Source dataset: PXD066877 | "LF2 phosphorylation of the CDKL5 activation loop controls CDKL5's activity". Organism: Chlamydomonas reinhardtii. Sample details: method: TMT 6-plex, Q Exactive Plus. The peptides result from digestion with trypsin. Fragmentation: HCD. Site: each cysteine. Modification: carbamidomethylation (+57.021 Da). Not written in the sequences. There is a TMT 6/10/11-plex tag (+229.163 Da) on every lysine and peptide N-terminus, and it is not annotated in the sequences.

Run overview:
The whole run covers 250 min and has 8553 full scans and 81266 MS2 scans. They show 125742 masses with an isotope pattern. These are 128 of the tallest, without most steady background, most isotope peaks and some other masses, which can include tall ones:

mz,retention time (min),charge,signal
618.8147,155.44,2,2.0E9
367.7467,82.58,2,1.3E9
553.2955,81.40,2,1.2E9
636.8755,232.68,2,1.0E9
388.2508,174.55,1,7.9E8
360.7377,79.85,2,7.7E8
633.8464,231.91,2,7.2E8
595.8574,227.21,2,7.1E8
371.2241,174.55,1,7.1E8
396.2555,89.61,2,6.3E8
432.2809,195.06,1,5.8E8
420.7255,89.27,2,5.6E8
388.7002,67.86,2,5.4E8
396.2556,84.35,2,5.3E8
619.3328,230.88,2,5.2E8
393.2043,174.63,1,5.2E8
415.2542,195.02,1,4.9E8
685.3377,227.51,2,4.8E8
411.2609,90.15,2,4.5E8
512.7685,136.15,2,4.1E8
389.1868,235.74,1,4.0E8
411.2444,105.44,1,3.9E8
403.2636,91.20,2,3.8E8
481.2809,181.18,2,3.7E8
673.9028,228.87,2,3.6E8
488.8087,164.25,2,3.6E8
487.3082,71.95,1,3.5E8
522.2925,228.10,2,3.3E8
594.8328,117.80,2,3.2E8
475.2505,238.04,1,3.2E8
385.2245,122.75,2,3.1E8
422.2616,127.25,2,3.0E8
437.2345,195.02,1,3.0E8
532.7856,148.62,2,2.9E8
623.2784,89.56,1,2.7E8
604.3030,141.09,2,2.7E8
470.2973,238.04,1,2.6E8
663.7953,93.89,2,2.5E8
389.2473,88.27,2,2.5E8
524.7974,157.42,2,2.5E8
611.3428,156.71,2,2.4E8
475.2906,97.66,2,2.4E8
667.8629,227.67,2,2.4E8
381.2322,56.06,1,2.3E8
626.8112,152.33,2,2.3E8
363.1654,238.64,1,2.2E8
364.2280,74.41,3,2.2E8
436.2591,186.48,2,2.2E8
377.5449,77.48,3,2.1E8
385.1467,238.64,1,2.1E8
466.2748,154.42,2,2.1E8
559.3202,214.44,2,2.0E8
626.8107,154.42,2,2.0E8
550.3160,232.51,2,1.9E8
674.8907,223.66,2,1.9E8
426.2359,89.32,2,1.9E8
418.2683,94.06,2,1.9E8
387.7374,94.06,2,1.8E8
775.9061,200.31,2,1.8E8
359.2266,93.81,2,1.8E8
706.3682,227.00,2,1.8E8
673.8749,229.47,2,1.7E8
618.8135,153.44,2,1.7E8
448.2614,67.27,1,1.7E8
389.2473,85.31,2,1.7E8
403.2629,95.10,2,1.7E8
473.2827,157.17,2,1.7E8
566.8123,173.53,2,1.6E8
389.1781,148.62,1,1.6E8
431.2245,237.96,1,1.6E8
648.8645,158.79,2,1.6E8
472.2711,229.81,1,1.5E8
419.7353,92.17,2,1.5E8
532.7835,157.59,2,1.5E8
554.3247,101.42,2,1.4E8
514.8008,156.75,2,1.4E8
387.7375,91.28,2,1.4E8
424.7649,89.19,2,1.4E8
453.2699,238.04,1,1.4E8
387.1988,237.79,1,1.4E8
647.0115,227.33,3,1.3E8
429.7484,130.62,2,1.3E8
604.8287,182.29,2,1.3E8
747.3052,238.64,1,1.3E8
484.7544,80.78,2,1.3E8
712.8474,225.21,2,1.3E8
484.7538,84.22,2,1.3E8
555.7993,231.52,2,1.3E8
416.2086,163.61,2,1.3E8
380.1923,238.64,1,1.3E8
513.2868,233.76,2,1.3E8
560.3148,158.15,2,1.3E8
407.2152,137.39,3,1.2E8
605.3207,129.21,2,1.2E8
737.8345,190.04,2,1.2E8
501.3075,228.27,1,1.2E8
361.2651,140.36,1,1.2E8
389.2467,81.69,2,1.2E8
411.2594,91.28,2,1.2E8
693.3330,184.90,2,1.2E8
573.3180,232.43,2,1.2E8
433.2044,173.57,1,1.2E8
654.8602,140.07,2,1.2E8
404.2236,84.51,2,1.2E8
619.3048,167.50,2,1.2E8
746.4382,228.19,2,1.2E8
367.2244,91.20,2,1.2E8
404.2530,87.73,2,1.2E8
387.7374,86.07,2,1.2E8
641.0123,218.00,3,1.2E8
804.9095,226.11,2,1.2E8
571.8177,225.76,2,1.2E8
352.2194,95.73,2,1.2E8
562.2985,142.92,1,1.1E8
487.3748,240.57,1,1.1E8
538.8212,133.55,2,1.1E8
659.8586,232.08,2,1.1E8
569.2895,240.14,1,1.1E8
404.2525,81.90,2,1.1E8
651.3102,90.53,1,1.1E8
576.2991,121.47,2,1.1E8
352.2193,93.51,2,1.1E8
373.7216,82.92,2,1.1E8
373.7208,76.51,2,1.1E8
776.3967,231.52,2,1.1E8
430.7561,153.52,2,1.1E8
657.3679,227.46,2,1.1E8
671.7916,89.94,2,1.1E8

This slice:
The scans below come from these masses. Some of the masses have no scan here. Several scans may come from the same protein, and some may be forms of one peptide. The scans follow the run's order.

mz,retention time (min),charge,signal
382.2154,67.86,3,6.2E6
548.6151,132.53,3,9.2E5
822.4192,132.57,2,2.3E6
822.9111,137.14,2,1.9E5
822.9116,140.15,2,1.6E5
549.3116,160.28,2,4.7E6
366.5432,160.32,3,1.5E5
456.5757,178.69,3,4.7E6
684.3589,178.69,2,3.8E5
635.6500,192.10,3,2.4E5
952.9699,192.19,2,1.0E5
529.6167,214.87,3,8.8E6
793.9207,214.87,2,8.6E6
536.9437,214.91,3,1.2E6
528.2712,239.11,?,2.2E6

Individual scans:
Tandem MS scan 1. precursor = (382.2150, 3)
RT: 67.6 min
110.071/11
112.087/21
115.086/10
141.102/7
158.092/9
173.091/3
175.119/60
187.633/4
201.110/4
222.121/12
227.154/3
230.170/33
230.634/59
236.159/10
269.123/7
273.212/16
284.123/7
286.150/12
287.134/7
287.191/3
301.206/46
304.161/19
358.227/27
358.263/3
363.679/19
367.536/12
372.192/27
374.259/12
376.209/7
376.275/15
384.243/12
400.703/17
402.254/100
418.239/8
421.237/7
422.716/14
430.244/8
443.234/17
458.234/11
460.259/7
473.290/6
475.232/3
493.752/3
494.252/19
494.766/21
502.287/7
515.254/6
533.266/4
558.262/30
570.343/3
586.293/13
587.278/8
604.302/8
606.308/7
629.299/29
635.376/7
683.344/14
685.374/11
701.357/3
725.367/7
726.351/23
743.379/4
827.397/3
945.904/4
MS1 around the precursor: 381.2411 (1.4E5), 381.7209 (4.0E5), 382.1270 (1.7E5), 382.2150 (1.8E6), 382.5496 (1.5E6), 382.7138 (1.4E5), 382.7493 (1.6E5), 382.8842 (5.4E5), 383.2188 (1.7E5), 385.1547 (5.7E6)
Possible identities:
1) ATPADRER, probability 99%
Source protein: Flagellar associated protein (CHLRE_16g654150v5, A0A2K3CT22)
Labelled peaks:
175.119 y1
304.161 y2
460.259 y3
230.634 y3^2+
743.379 y6
372.192 y6^2+
422.716 y7^2+
301.206 b1
402.254 b2
570.343 b4
685.374 b5
421.237 b6^2+
158.092 y1-NH3
286.150 y2-H2O
287.134 y2-NH3
443.234 y3-NH3
222.121 y3-NH3^2+
558.262 y4-NH3
629.299 y5-NH3
725.367 y6-H2O
726.351 y6-NH3
363.679 y6-NH3^2+
827.397 y7-NH3
384.243 b2-H2O
273.212 a1
374.259 a2
376.209 parent-H2O^3+
284.123 PAD internal
112.087 imm(R-NH3)
230.170 cleaved tag

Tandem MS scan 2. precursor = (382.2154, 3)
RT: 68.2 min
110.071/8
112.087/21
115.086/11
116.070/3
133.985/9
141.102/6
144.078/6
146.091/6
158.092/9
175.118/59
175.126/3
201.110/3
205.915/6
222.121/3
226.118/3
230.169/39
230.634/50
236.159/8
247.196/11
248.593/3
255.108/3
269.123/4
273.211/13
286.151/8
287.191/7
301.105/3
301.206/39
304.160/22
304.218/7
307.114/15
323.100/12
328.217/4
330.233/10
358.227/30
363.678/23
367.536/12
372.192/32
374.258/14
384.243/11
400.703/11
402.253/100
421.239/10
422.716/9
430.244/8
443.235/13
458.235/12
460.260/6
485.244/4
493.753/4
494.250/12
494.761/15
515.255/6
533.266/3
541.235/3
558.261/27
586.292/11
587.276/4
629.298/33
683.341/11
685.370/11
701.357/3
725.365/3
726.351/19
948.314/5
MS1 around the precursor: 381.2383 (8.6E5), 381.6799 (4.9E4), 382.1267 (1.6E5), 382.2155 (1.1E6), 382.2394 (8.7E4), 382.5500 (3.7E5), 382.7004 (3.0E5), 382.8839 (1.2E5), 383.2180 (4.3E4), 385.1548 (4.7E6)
Same precursor as scan 1. The peaks in common include scan 1's b5, b6^2+, y1, y2, y3, y3^2+, y6^2+ and y7^2+.
Possible identities:
1) ATPADRER, probability 99%
Source protein: Flagellar associated protein (CHLRE_16g654150v5, A0A2K3CT22)
Labelled peaks:
175.118 y1
304.160 y2
460.260 y3
230.634 y3^2+
372.192 y6^2+
422.716 y7^2+
301.206 b1
402.253 b2
685.370 b5
421.239 b6^2+
158.092 y1-NH3
286.151 y2-H2O
443.235 y3-NH3
222.121 y3-NH3^2+
558.261 y4-NH3
629.298 y5-NH3
725.365 y6-H2O
726.351 y6-NH3
363.678 y6-NH3^2+
384.243 b2-H2O
273.211 a1
374.258 a2
112.087 imm(R-NH3)
230.169 cleaved tag

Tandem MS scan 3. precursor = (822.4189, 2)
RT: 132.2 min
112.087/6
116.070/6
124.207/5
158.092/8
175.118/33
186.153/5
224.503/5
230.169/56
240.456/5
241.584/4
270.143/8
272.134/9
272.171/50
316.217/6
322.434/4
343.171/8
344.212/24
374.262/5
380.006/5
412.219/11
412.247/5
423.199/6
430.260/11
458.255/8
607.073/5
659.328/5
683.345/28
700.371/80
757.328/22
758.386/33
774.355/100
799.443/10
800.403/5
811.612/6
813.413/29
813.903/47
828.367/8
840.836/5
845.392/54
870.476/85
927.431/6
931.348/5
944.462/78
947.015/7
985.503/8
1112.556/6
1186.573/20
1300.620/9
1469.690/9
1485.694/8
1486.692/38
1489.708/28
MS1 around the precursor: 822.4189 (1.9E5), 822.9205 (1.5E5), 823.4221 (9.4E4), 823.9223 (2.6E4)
Possible identities:
1) NNSNDAVPATAAGGR, probability 99%
Source protein: Flagellar associated protein (CHLRE_16g654150v5, A0A2K3CT22)
Labelled peaks:
175.118 y1
700.371 y8
799.443 y9
870.476 y10
985.503 y11
1186.573 y13
1300.620 y14
344.212 b1
458.255 b2
659.328 b4
774.355 b5
845.392 b6
944.462 b7
1112.556 b9
158.092 y1-NH3
272.134 y3-NH3
343.171 y4-NH3
683.345 y8-NH3
757.328 b5-NH3
828.367 b6-NH3
927.431 b7-NH3
316.217 a1
430.260 a2
813.413 parent-H2O^2+
813.903 parent-NH3^2+
270.143 PAT internal
412.219 PATAA internal
112.087 imm(R-NH3)
230.169 cleaved tag

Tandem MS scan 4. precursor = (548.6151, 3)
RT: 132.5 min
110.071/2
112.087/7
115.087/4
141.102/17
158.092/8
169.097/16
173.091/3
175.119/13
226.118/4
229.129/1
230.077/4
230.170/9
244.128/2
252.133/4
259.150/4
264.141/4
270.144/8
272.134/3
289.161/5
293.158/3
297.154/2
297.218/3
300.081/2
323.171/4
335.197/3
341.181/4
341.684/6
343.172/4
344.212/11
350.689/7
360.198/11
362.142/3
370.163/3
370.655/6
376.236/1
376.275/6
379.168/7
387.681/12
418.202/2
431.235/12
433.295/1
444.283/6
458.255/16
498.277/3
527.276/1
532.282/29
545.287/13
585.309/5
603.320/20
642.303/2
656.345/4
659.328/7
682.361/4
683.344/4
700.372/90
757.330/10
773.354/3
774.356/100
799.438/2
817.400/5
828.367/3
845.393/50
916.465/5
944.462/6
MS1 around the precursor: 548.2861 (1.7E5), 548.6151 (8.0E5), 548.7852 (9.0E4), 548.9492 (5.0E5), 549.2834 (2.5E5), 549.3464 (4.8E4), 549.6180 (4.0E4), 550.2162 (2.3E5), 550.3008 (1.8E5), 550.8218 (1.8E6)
The same neutral mass as scan 3, in a different charge state and at about the same time. The peaks in common include that scan's b2, b4, b5, b6, b7, y1, y8 and y9.
Possible identities:
1) NNSNDAVPATAAGGR, probability 99%
Source protein: Flagellar associated protein (CHLRE_16g654150v5, A0A2K3CT22)
Labelled peaks:
175.119 y1
289.161 y3
360.198 y4
431.235 y5
532.282 y6
603.320 y7
700.372 y8
350.689 y8^2+
799.438 y9
344.212 b1
458.255 b2
545.287 b3
659.328 b4
774.356 b5
845.393 b6
944.462 b7
158.092 y1-NH3
272.134 y3-NH3
343.172 y4-NH3
585.309 y7-H2O
293.158 y7-H2O^2+
682.361 y8-H2O
683.344 y8-NH3
341.684 y8-H2O^2+
527.276 b3-H2O
642.303 b4-NH3
757.330 b5-NH3
828.367 b6-NH3
817.400 a6
916.465 a7
141.102 PA-CO internal
169.097 PA internal
173.091 AT internal
226.118 ATA-H2O internal
230.077 ND internal
244.128 ATA internal
252.133 PAT-H2O internal
270.144 PAT internal
341.181 PATA internal
112.087 imm(R-NH3)
230.170 cleaved tag

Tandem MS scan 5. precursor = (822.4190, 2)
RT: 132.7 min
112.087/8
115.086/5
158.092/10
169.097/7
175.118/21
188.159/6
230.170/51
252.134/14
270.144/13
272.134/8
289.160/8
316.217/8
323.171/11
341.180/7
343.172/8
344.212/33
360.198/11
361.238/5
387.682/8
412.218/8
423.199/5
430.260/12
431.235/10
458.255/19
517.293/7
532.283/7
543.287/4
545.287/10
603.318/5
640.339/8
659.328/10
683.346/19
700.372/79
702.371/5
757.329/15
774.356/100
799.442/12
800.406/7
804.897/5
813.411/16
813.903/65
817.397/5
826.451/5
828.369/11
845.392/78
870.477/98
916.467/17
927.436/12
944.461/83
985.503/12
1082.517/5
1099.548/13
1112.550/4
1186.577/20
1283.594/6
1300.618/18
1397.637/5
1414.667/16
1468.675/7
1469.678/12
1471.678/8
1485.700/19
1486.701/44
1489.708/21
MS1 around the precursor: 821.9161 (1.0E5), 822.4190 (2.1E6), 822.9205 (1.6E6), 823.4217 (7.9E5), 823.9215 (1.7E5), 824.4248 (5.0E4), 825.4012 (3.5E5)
Same neutral mass as scan 4, in a different charge state and at about the same time. Shared peaks include that scan's y1, y3, y4, y5, y6, y7, y8 and y9.
Possible identities:
1) NNSNDAVPATAAGGR, probability 99%
Source protein: Flagellar associated protein (CHLRE_16g654150v5, A0A2K3CT22)
Labelled peaks:
175.118 y1
289.160 y3
360.198 y4
431.235 y5
532.283 y6
603.318 y7
700.372 y8
799.442 y9
870.477 y10
985.503 y11
1099.548 y12
1186.577 y13
1300.618 y14
344.212 b1
458.255 b2
545.287 b3
659.328 b4
774.356 b5
845.392 b6
944.461 b7
1112.550 b9
158.092 y1-NH3
272.134 y3-NH3
343.172 y4-NH3
683.346 y8-NH3
1082.517 y12-NH3
1283.594 y14-NH3
757.329 b5-NH3
828.369 b6-NH3
927.436 b7-NH3
316.217 a1
430.260 a2
517.293 a3
817.397 a6
916.467 a7
813.411 parent-H2O^2+
813.903 parent-NH3^2+
169.097 PA internal
252.134 PAT-H2O internal
270.144 PAT internal
341.180 PATA internal
412.218 PATAA internal
112.087 imm(R-NH3)
230.170 cleaved tag

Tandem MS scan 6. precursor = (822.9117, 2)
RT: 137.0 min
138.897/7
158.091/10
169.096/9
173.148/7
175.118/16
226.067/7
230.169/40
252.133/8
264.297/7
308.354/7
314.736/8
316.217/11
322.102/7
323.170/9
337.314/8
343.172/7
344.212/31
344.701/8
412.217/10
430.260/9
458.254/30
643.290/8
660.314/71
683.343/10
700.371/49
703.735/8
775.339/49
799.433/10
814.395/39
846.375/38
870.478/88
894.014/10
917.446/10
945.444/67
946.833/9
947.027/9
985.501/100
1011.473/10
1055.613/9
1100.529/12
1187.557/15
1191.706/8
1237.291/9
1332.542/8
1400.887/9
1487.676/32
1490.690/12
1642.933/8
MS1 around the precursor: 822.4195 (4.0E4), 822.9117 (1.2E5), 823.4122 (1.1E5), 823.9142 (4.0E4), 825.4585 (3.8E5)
Relative to scan 4, the neutral mass is about 0.99 Da heavier. The peaks in common include scan 4's b1, b2, y1, y8 and y9. Moved by the same mass: scan 4's b4 to 660.314, b5 to 775.339, b6 to 846.375, b7 to 945.444.
Possible identities:
1) NNSN(deam)DAVPATAAGGR, probability 99%
Source protein: Flagellar associated protein (CHLRE_16g654150v5, A0A2K3CT22)
Labelled peaks:
175.118 y1
700.371 y8
799.433 y9
870.478 y10
985.501 y11
1100.529 y12
1187.557 y13
344.212 b1
458.254 b2
660.314 b4
775.339 b5
846.375 b6
945.444 b7
158.091 y1-NH3
343.172 y4-NH3
683.343 y8-NH3
643.290 b4-NH3
316.217 a1
430.260 a2
917.446 a7
814.395 parent-NH3^2+
169.096 PA internal
412.217 PATAA internal
230.169 cleaved tag

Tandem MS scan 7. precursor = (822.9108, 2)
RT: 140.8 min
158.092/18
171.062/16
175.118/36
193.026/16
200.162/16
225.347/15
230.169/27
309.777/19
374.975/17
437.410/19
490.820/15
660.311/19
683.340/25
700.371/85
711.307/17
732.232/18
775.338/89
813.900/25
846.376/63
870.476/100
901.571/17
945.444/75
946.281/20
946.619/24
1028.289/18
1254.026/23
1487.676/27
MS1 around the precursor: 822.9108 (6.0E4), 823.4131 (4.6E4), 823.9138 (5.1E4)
Same precursor as scan 6, but 4 min later. A modification may sit on another residue here, which would move the fragments between the two sites. Shared peaks include that scan's b4, b5, b6, b7, y1, y8 and y10.
Possible identities:
1) N(deam)NSNDAVPATAAGGR, probability 55%
2) NNSN(deam)DAVPATAAGGR, probability 25%
3) NN(deam)SNDAVPATAAGGR, probability 10%
Localization is not certain.
Source protein: Flagellar associated protein (CHLRE_16g654150v5, A0A2K3CT22)
Labelled peaks (first sequence):
175.118 y1
700.371 y8
870.476 y10
660.311 b4
775.338 b5
846.376 b6
945.444 b7
158.092 y1-NH3
683.340 y8-NH3
813.900 parent-H2O^2+
230.169 cleaved tag

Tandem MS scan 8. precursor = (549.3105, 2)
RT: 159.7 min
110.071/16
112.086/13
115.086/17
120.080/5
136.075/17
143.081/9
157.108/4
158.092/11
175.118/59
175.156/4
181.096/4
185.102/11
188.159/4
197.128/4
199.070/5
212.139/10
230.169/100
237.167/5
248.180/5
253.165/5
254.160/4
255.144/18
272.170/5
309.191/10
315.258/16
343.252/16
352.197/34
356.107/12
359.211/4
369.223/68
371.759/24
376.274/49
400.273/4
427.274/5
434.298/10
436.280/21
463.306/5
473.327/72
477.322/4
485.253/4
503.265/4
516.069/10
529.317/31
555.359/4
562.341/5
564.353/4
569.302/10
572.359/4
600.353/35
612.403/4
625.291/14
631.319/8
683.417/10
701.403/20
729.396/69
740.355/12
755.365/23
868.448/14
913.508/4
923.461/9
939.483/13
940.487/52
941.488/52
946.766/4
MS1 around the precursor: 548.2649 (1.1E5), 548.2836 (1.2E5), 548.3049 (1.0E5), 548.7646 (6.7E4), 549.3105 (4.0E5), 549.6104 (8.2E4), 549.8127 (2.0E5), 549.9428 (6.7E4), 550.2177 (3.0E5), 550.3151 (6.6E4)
Possible identities:
1) IGEAEPPR, probability 99%
Source protein: Pherophorin domain-containing protein (CHLRE_06g258800v5, A0A2K3DMI5)
Labelled peaks:
175.118 y1
272.170 y2
369.223 y3
569.302 y5
755.365 y7
343.252 b1
400.273 b2
529.317 b3
600.353 b4
729.396 b5
157.108 y1-H2O
158.092 y1-NH3
254.160 y2-H2O
255.144 y2-NH3
352.197 y3-NH3
315.258 a1
572.359 a4
701.403 a5
112.086 imm(R-NH3)
230.169 cleaved tag

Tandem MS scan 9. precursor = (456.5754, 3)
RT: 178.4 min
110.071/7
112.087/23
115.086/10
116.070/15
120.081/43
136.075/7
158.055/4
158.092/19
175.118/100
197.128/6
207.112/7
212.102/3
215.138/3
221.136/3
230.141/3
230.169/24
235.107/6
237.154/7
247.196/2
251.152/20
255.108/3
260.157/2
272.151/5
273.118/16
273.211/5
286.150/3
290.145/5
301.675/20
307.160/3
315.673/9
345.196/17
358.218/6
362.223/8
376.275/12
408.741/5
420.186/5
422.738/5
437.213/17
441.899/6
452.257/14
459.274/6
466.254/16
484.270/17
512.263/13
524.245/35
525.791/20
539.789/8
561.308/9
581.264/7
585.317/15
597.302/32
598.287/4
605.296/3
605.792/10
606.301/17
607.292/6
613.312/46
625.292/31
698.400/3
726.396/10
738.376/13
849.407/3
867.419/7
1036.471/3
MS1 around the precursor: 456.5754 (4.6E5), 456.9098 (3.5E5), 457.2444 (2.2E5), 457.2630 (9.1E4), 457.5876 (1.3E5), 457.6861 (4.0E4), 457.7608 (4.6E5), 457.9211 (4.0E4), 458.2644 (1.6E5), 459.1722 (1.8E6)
Possible identities:
1) DRELTSFDR, probability 99%
Source protein: Flagellar associated protein (CHLRE_16g654150v5, A0A2K3CT22)
Labelled peaks:
175.118 y1
290.145 y2
437.213 y3
524.245 y4
625.292 y5
738.376 y6
867.419 y7
512.263 y8^2+
345.196 b1
251.152 b2^2+
315.673 b3^2+
422.738 b5^2+
466.254 b6^2+
539.789 b7^2+
597.302 b8^2+
158.092 y1-NH3
273.118 y2-NH3
420.186 y3-NH3
849.407 y7-H2O
484.270 b2-NH3
613.312 b3-NH3
307.160 b3-NH3^2+
726.396 b4-NH3
197.128 LT-H2O internal
207.112 SF-CO internal
215.138 LT internal
235.107 SF internal
286.150 RE internal
112.087 imm(R-NH3)
120.081 imm(F)
230.169 cleaved tag

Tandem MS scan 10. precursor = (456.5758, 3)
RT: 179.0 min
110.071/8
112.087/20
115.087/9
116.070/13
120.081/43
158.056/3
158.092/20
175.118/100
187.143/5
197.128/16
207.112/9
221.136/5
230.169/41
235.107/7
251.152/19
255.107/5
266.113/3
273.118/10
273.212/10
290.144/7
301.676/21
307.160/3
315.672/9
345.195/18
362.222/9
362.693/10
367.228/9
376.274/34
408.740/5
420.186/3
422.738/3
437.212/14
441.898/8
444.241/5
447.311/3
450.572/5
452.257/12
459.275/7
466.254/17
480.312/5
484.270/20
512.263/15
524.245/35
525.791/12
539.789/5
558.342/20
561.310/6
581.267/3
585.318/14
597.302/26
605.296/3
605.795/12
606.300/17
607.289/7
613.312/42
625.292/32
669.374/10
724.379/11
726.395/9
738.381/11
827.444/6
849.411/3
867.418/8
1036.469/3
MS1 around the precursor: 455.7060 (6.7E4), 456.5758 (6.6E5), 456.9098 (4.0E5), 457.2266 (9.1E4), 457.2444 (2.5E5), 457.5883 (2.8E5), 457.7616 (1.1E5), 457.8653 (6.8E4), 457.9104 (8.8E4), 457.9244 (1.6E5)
Same precursor as scan 9. Recurring here: scan 9's y1, y2, y3, y4, y5, y6, y7 and y8^2+.
Possible identities:
1) DRELTSFDR, probability 99%
Source protein: Flagellar associated protein (CHLRE_16g654150v5, A0A2K3CT22)
Labelled peaks:
175.118 y1
290.144 y2
437.212 y3
524.245 y4
625.292 y5
738.381 y6
867.418 y7
512.263 y8^2+
345.195 b1
251.152 b2^2+
315.672 b3^2+
422.738 b5^2+
466.254 b6^2+
539.789 b7^2+
597.302 b8^2+
158.092 y1-NH3
273.118 y2-NH3
420.186 y3-NH3
849.411 y7-H2O
484.270 b2-NH3
613.312 b3-NH3
307.160 b3-NH3^2+
726.395 b4-NH3
827.444 b5-NH3
450.572 parent-H2O^3+
207.112 SF-CO internal
235.107 SF internal
112.087 imm(R-NH3)
120.081 imm(F)
230.169 cleaved tag

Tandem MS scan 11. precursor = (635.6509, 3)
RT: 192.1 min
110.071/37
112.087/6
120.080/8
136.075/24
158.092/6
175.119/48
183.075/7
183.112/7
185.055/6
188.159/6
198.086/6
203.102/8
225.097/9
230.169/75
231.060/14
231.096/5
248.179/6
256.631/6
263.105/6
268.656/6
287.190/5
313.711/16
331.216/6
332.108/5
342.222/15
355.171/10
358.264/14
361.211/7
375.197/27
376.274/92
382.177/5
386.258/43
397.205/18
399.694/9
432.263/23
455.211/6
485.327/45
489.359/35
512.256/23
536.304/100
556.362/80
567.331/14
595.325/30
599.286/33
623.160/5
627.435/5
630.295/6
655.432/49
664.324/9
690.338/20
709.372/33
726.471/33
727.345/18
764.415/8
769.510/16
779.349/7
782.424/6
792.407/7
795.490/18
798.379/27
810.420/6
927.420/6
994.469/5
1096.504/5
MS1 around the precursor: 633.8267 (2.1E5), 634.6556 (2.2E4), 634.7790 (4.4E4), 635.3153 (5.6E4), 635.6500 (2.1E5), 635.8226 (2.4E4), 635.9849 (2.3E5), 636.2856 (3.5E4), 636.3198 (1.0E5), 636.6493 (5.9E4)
Possible identities:
1) TTYNTTN(deam)DEVCK, probability 85%
2) other, probability 15%
Source protein: Flagellar associated protein (CHLRE_16g654150v5, A0A2K3CT22)
Labelled peaks:
376.274 y1
536.304 y2
268.656 y2^2+
764.415 y4
994.469 y6
331.216 b1
432.263 b2
595.325 b3
709.372 b4
810.420 b5
358.264 y1-H2O
779.349 y11-NH3^2+
792.407 b5-H2O
567.331 a3
782.424 a5
332.108 TN(deam)D internal
136.075 imm(Y)
230.169 cleaved tag

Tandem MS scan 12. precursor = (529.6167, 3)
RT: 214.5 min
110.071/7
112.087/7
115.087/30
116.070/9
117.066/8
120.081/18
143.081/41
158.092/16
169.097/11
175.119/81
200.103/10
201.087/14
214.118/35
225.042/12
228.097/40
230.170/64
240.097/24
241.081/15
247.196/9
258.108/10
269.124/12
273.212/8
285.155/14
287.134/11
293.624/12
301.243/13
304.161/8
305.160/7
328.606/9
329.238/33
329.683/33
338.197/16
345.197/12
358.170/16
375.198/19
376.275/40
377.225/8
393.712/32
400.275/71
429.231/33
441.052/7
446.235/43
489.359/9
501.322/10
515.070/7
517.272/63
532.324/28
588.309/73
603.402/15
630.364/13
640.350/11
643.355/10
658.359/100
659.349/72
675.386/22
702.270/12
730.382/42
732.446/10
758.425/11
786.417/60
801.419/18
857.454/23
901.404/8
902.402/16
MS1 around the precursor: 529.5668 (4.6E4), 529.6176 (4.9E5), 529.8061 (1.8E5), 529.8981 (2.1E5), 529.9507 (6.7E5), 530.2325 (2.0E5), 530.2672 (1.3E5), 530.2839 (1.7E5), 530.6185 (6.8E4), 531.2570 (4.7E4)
Possible identities:
1) VAEEQAAAAAAAER, probability 99%
Source protein: Flagellar associated protein (CHLRE_16g654150v5, A0A2K3CT22)
Labelled peaks:
175.119 y1
304.161 y2
375.198 y3
446.235 y4
517.272 y5
588.309 y6
659.349 y7
730.382 y8
801.419 y9
329.238 b1
400.275 b2
658.359 b4
786.417 b5
857.454 b6
158.092 y1-NH3
287.134 y2-NH3
358.170 y3-NH3
640.350 b4-H2O
301.243 a1
501.322 a3
630.364 a4
758.425 a5
115.087 AA-CO internal
143.081 AA internal
200.103 QA internal
201.087 AE internal
214.118 AAA internal
240.097 EQ-H2O internal
258.108 EQ internal
285.155 AAAA internal
112.087 imm(R-NH3)
230.170 cleaved tag

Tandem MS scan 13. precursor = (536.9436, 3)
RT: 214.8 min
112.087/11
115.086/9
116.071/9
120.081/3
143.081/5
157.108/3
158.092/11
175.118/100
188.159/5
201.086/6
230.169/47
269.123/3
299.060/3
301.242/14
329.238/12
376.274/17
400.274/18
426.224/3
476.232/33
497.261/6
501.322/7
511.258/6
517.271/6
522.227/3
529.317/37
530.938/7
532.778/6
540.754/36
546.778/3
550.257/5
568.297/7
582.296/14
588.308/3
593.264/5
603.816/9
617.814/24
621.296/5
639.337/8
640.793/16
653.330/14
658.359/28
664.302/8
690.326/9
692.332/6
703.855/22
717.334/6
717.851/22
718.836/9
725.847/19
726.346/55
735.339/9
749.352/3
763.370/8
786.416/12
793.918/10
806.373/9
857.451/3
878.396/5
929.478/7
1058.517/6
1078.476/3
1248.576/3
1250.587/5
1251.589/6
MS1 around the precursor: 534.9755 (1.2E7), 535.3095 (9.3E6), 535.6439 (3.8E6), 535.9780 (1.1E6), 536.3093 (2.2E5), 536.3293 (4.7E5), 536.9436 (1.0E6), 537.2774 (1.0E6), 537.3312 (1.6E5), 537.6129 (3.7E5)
Possible identities: no reliable match

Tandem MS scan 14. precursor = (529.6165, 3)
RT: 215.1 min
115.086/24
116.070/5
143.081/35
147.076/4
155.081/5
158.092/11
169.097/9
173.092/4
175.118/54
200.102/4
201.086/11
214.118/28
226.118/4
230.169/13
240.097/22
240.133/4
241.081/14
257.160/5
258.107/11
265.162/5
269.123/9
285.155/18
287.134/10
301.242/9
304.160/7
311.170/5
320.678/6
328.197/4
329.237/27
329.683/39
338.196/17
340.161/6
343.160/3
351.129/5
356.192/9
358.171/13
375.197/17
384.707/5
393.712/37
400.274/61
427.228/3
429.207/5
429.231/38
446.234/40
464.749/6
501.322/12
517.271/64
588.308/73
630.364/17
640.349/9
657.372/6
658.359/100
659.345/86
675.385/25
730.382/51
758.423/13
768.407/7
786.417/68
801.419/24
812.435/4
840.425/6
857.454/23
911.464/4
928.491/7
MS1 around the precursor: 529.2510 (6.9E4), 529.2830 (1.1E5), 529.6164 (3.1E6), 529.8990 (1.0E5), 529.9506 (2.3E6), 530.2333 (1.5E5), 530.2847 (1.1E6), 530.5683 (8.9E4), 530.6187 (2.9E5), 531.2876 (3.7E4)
Same precursor as scan 12. Shared peaks include scan 12's y2, y3, y4, y5, y6, y7, y8 and y9.
Possible identities:
1) VAEEQAAAAAAAER, probability 99%
Source protein: Flagellar associated protein (CHLRE_16g654150v5, A0A2K3CT22)
Labelled peaks:
175.118 y1
304.160 y2
375.197 y3
446.234 y4
517.271 y5
588.308 y6
659.345 y7
730.382 y8
801.419 y9
329.237 b1
400.274 b2
658.359 b4
786.417 b5
857.454 b6
928.491 b7
158.092 y1-NH3
287.134 y2-NH3
358.171 y3-NH3
429.207 y4-NH3
640.349 b4-H2O
768.407 b5-H2O
840.425 b6-NH3
911.464 b7-NH3
301.242 a1
501.322 a3
630.364 a4
758.423 a5
115.086 AA-CO internal
143.081 AA internal
173.092 AE-CO internal
200.102 QA internal
201.086 AE internal
214.118 AAA internal
240.097 EQ-H2O internal
258.107 EQ internal
285.155 AAAA internal
343.160 AAAE internal
230.169 cleaved tag

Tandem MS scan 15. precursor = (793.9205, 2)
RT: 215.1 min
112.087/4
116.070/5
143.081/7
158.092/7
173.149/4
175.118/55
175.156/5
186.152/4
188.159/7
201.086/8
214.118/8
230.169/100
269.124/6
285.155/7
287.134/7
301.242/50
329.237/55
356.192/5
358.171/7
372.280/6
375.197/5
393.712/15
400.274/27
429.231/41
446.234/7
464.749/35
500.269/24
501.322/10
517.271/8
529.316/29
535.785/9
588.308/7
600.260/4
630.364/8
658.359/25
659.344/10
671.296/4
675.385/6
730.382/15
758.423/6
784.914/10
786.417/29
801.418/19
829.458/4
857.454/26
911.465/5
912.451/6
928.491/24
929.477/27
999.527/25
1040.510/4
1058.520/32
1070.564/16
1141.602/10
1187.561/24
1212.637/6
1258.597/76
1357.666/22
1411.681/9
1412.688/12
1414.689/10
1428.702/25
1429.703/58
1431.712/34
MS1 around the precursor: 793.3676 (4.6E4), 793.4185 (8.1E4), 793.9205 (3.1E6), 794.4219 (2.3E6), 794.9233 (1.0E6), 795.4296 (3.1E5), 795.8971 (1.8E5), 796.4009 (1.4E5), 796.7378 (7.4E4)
The same neutral mass as scan 14, in a different charge state and at about the same time. Recurring here: that scan's y1, y3, y4, y5, y6, y7, y8 and y9.
Possible identities:
1) VAEEQAAAAAAAER, probability 99%
Source protein: Flagellar associated protein (CHLRE_16g654150v5, A0A2K3CT22)
Labelled peaks:
175.118 y1
375.197 y3
446.234 y4
517.271 y5
588.308 y6
659.344 y7
730.382 y8
801.418 y9
929.477 y10
1058.520 y11
1187.561 y12
1258.597 y13
329.237 b1
400.274 b2
529.316 b3
658.359 b4
786.417 b5
857.454 b6
928.491 b7
999.527 b8
1070.564 b9
1141.602 b10
1212.637 b11
158.092 y1-NH3
287.134 y2-NH3
358.171 y3-NH3
912.451 y10-NH3
1040.510 y11-H2O
911.465 b7-NH3
301.242 a1
372.280 a2
501.322 a3
630.364 a4
758.423 a5
829.458 a6
784.914 parent-H2O^2+
143.081 AA internal
201.086 AE internal
214.118 AAA internal
285.155 AAAA internal
112.087 imm(R-NH3)
230.169 cleaved tag

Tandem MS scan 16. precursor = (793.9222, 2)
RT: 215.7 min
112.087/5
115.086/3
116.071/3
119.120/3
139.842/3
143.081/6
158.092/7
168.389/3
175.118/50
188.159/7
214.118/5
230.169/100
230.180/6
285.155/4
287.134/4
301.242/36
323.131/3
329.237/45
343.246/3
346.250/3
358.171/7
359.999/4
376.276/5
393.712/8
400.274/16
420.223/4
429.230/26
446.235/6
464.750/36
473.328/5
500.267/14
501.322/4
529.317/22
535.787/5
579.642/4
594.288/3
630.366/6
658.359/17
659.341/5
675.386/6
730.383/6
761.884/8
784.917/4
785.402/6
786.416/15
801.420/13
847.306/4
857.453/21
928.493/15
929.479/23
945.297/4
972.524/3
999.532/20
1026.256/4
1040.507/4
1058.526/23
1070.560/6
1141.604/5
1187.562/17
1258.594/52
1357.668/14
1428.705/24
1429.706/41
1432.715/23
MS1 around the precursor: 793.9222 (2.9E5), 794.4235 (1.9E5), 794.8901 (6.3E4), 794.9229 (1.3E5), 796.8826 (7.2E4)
Same neutral mass as scan 12, in a different charge state. Shared peaks include scan 12's b4, b5, b6, y1, y4, y7, y8 and y9.
Possible identities:
1) VAEEQAAAAAAAER, probability 99%
Source protein: Flagellar associated protein (CHLRE_16g654150v5, A0A2K3CT22)
Labelled peaks:
175.118 y1
446.235 y4
659.341 y7
730.383 y8
801.420 y9
929.479 y10
1058.526 y11
1187.562 y12
594.288 y12^2+
1258.594 y13
329.237 b1
400.274 b2
529.317 b3
658.359 b4
786.416 b5
857.453 b6
928.493 b7
999.532 b8
1070.560 b9
1141.604 b10
158.092 y1-NH3
287.134 y2-NH3
358.171 y3-NH3
1040.507 y11-H2O
301.242 a1
501.322 a3
630.366 a4
784.917 parent-H2O^2+
785.402 parent-NH3^2+
115.086 AA-CO internal
143.081 AA internal
214.118 AAA internal
285.155 AAAA internal
112.087 imm(R-NH3)
230.169 cleaved tag

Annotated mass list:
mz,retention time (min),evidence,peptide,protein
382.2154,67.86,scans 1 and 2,ATPADRER,Flagellar associated protein (A0A2K3CT22)
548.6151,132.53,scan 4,NNSNDAVPATAAGGR,Flagellar associated protein (A0A2K3CT22)
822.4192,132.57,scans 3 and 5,NNSNDAVPATAAGGR,Flagellar associated protein (A0A2K3CT22)
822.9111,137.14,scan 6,NNSN(deam)DAVPATAAGGR,Flagellar associated protein (A0A2K3CT22)
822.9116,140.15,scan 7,N(deam)NSNDAVPATAAGGR (site uncertain),Flagellar associated protein (A0A2K3CT22)
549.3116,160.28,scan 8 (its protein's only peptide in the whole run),IGEAEPPR,Pherophorin domain-containing protein (A0A2K3DMI5) (rests on one peptide)
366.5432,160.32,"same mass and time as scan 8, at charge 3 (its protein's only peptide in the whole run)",IGEAEPPR,Pherophorin domain-containing protein (A0A2K3DMI5) (rests on one peptide)
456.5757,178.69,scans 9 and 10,DRELTSFDR,Flagellar associated protein (A0A2K3CT22)
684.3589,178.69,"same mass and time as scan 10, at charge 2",DRELTSFDR,Flagellar associated protein (A0A2K3CT22)
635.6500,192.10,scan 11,TTYNTTN(deam)DEVCK,Flagellar associated protein (A0A2K3CT22)
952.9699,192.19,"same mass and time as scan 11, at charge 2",TTYNTTN(deam)DEVCK,Flagellar associated protein (A0A2K3CT22)
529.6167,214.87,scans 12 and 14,VAEEQAAAAAAAER,Flagellar associated protein (A0A2K3CT22)
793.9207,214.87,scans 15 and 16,VAEEQAAAAAAAER,Flagellar associated protein (A0A2K3CT22)
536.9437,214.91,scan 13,unknown,-
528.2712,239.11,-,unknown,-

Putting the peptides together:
- Scans 1, 2, 3, 4, 5, 6, 7, 9, 10, 11, 12, 14, 15 and 16: 5 peptides of Flagellar associated protein (CHLRE_16g654150v5, A0A2K3CT22). These scans cover residues 25-32, 119-132, 147-170 and 295-306 of its 699 residues.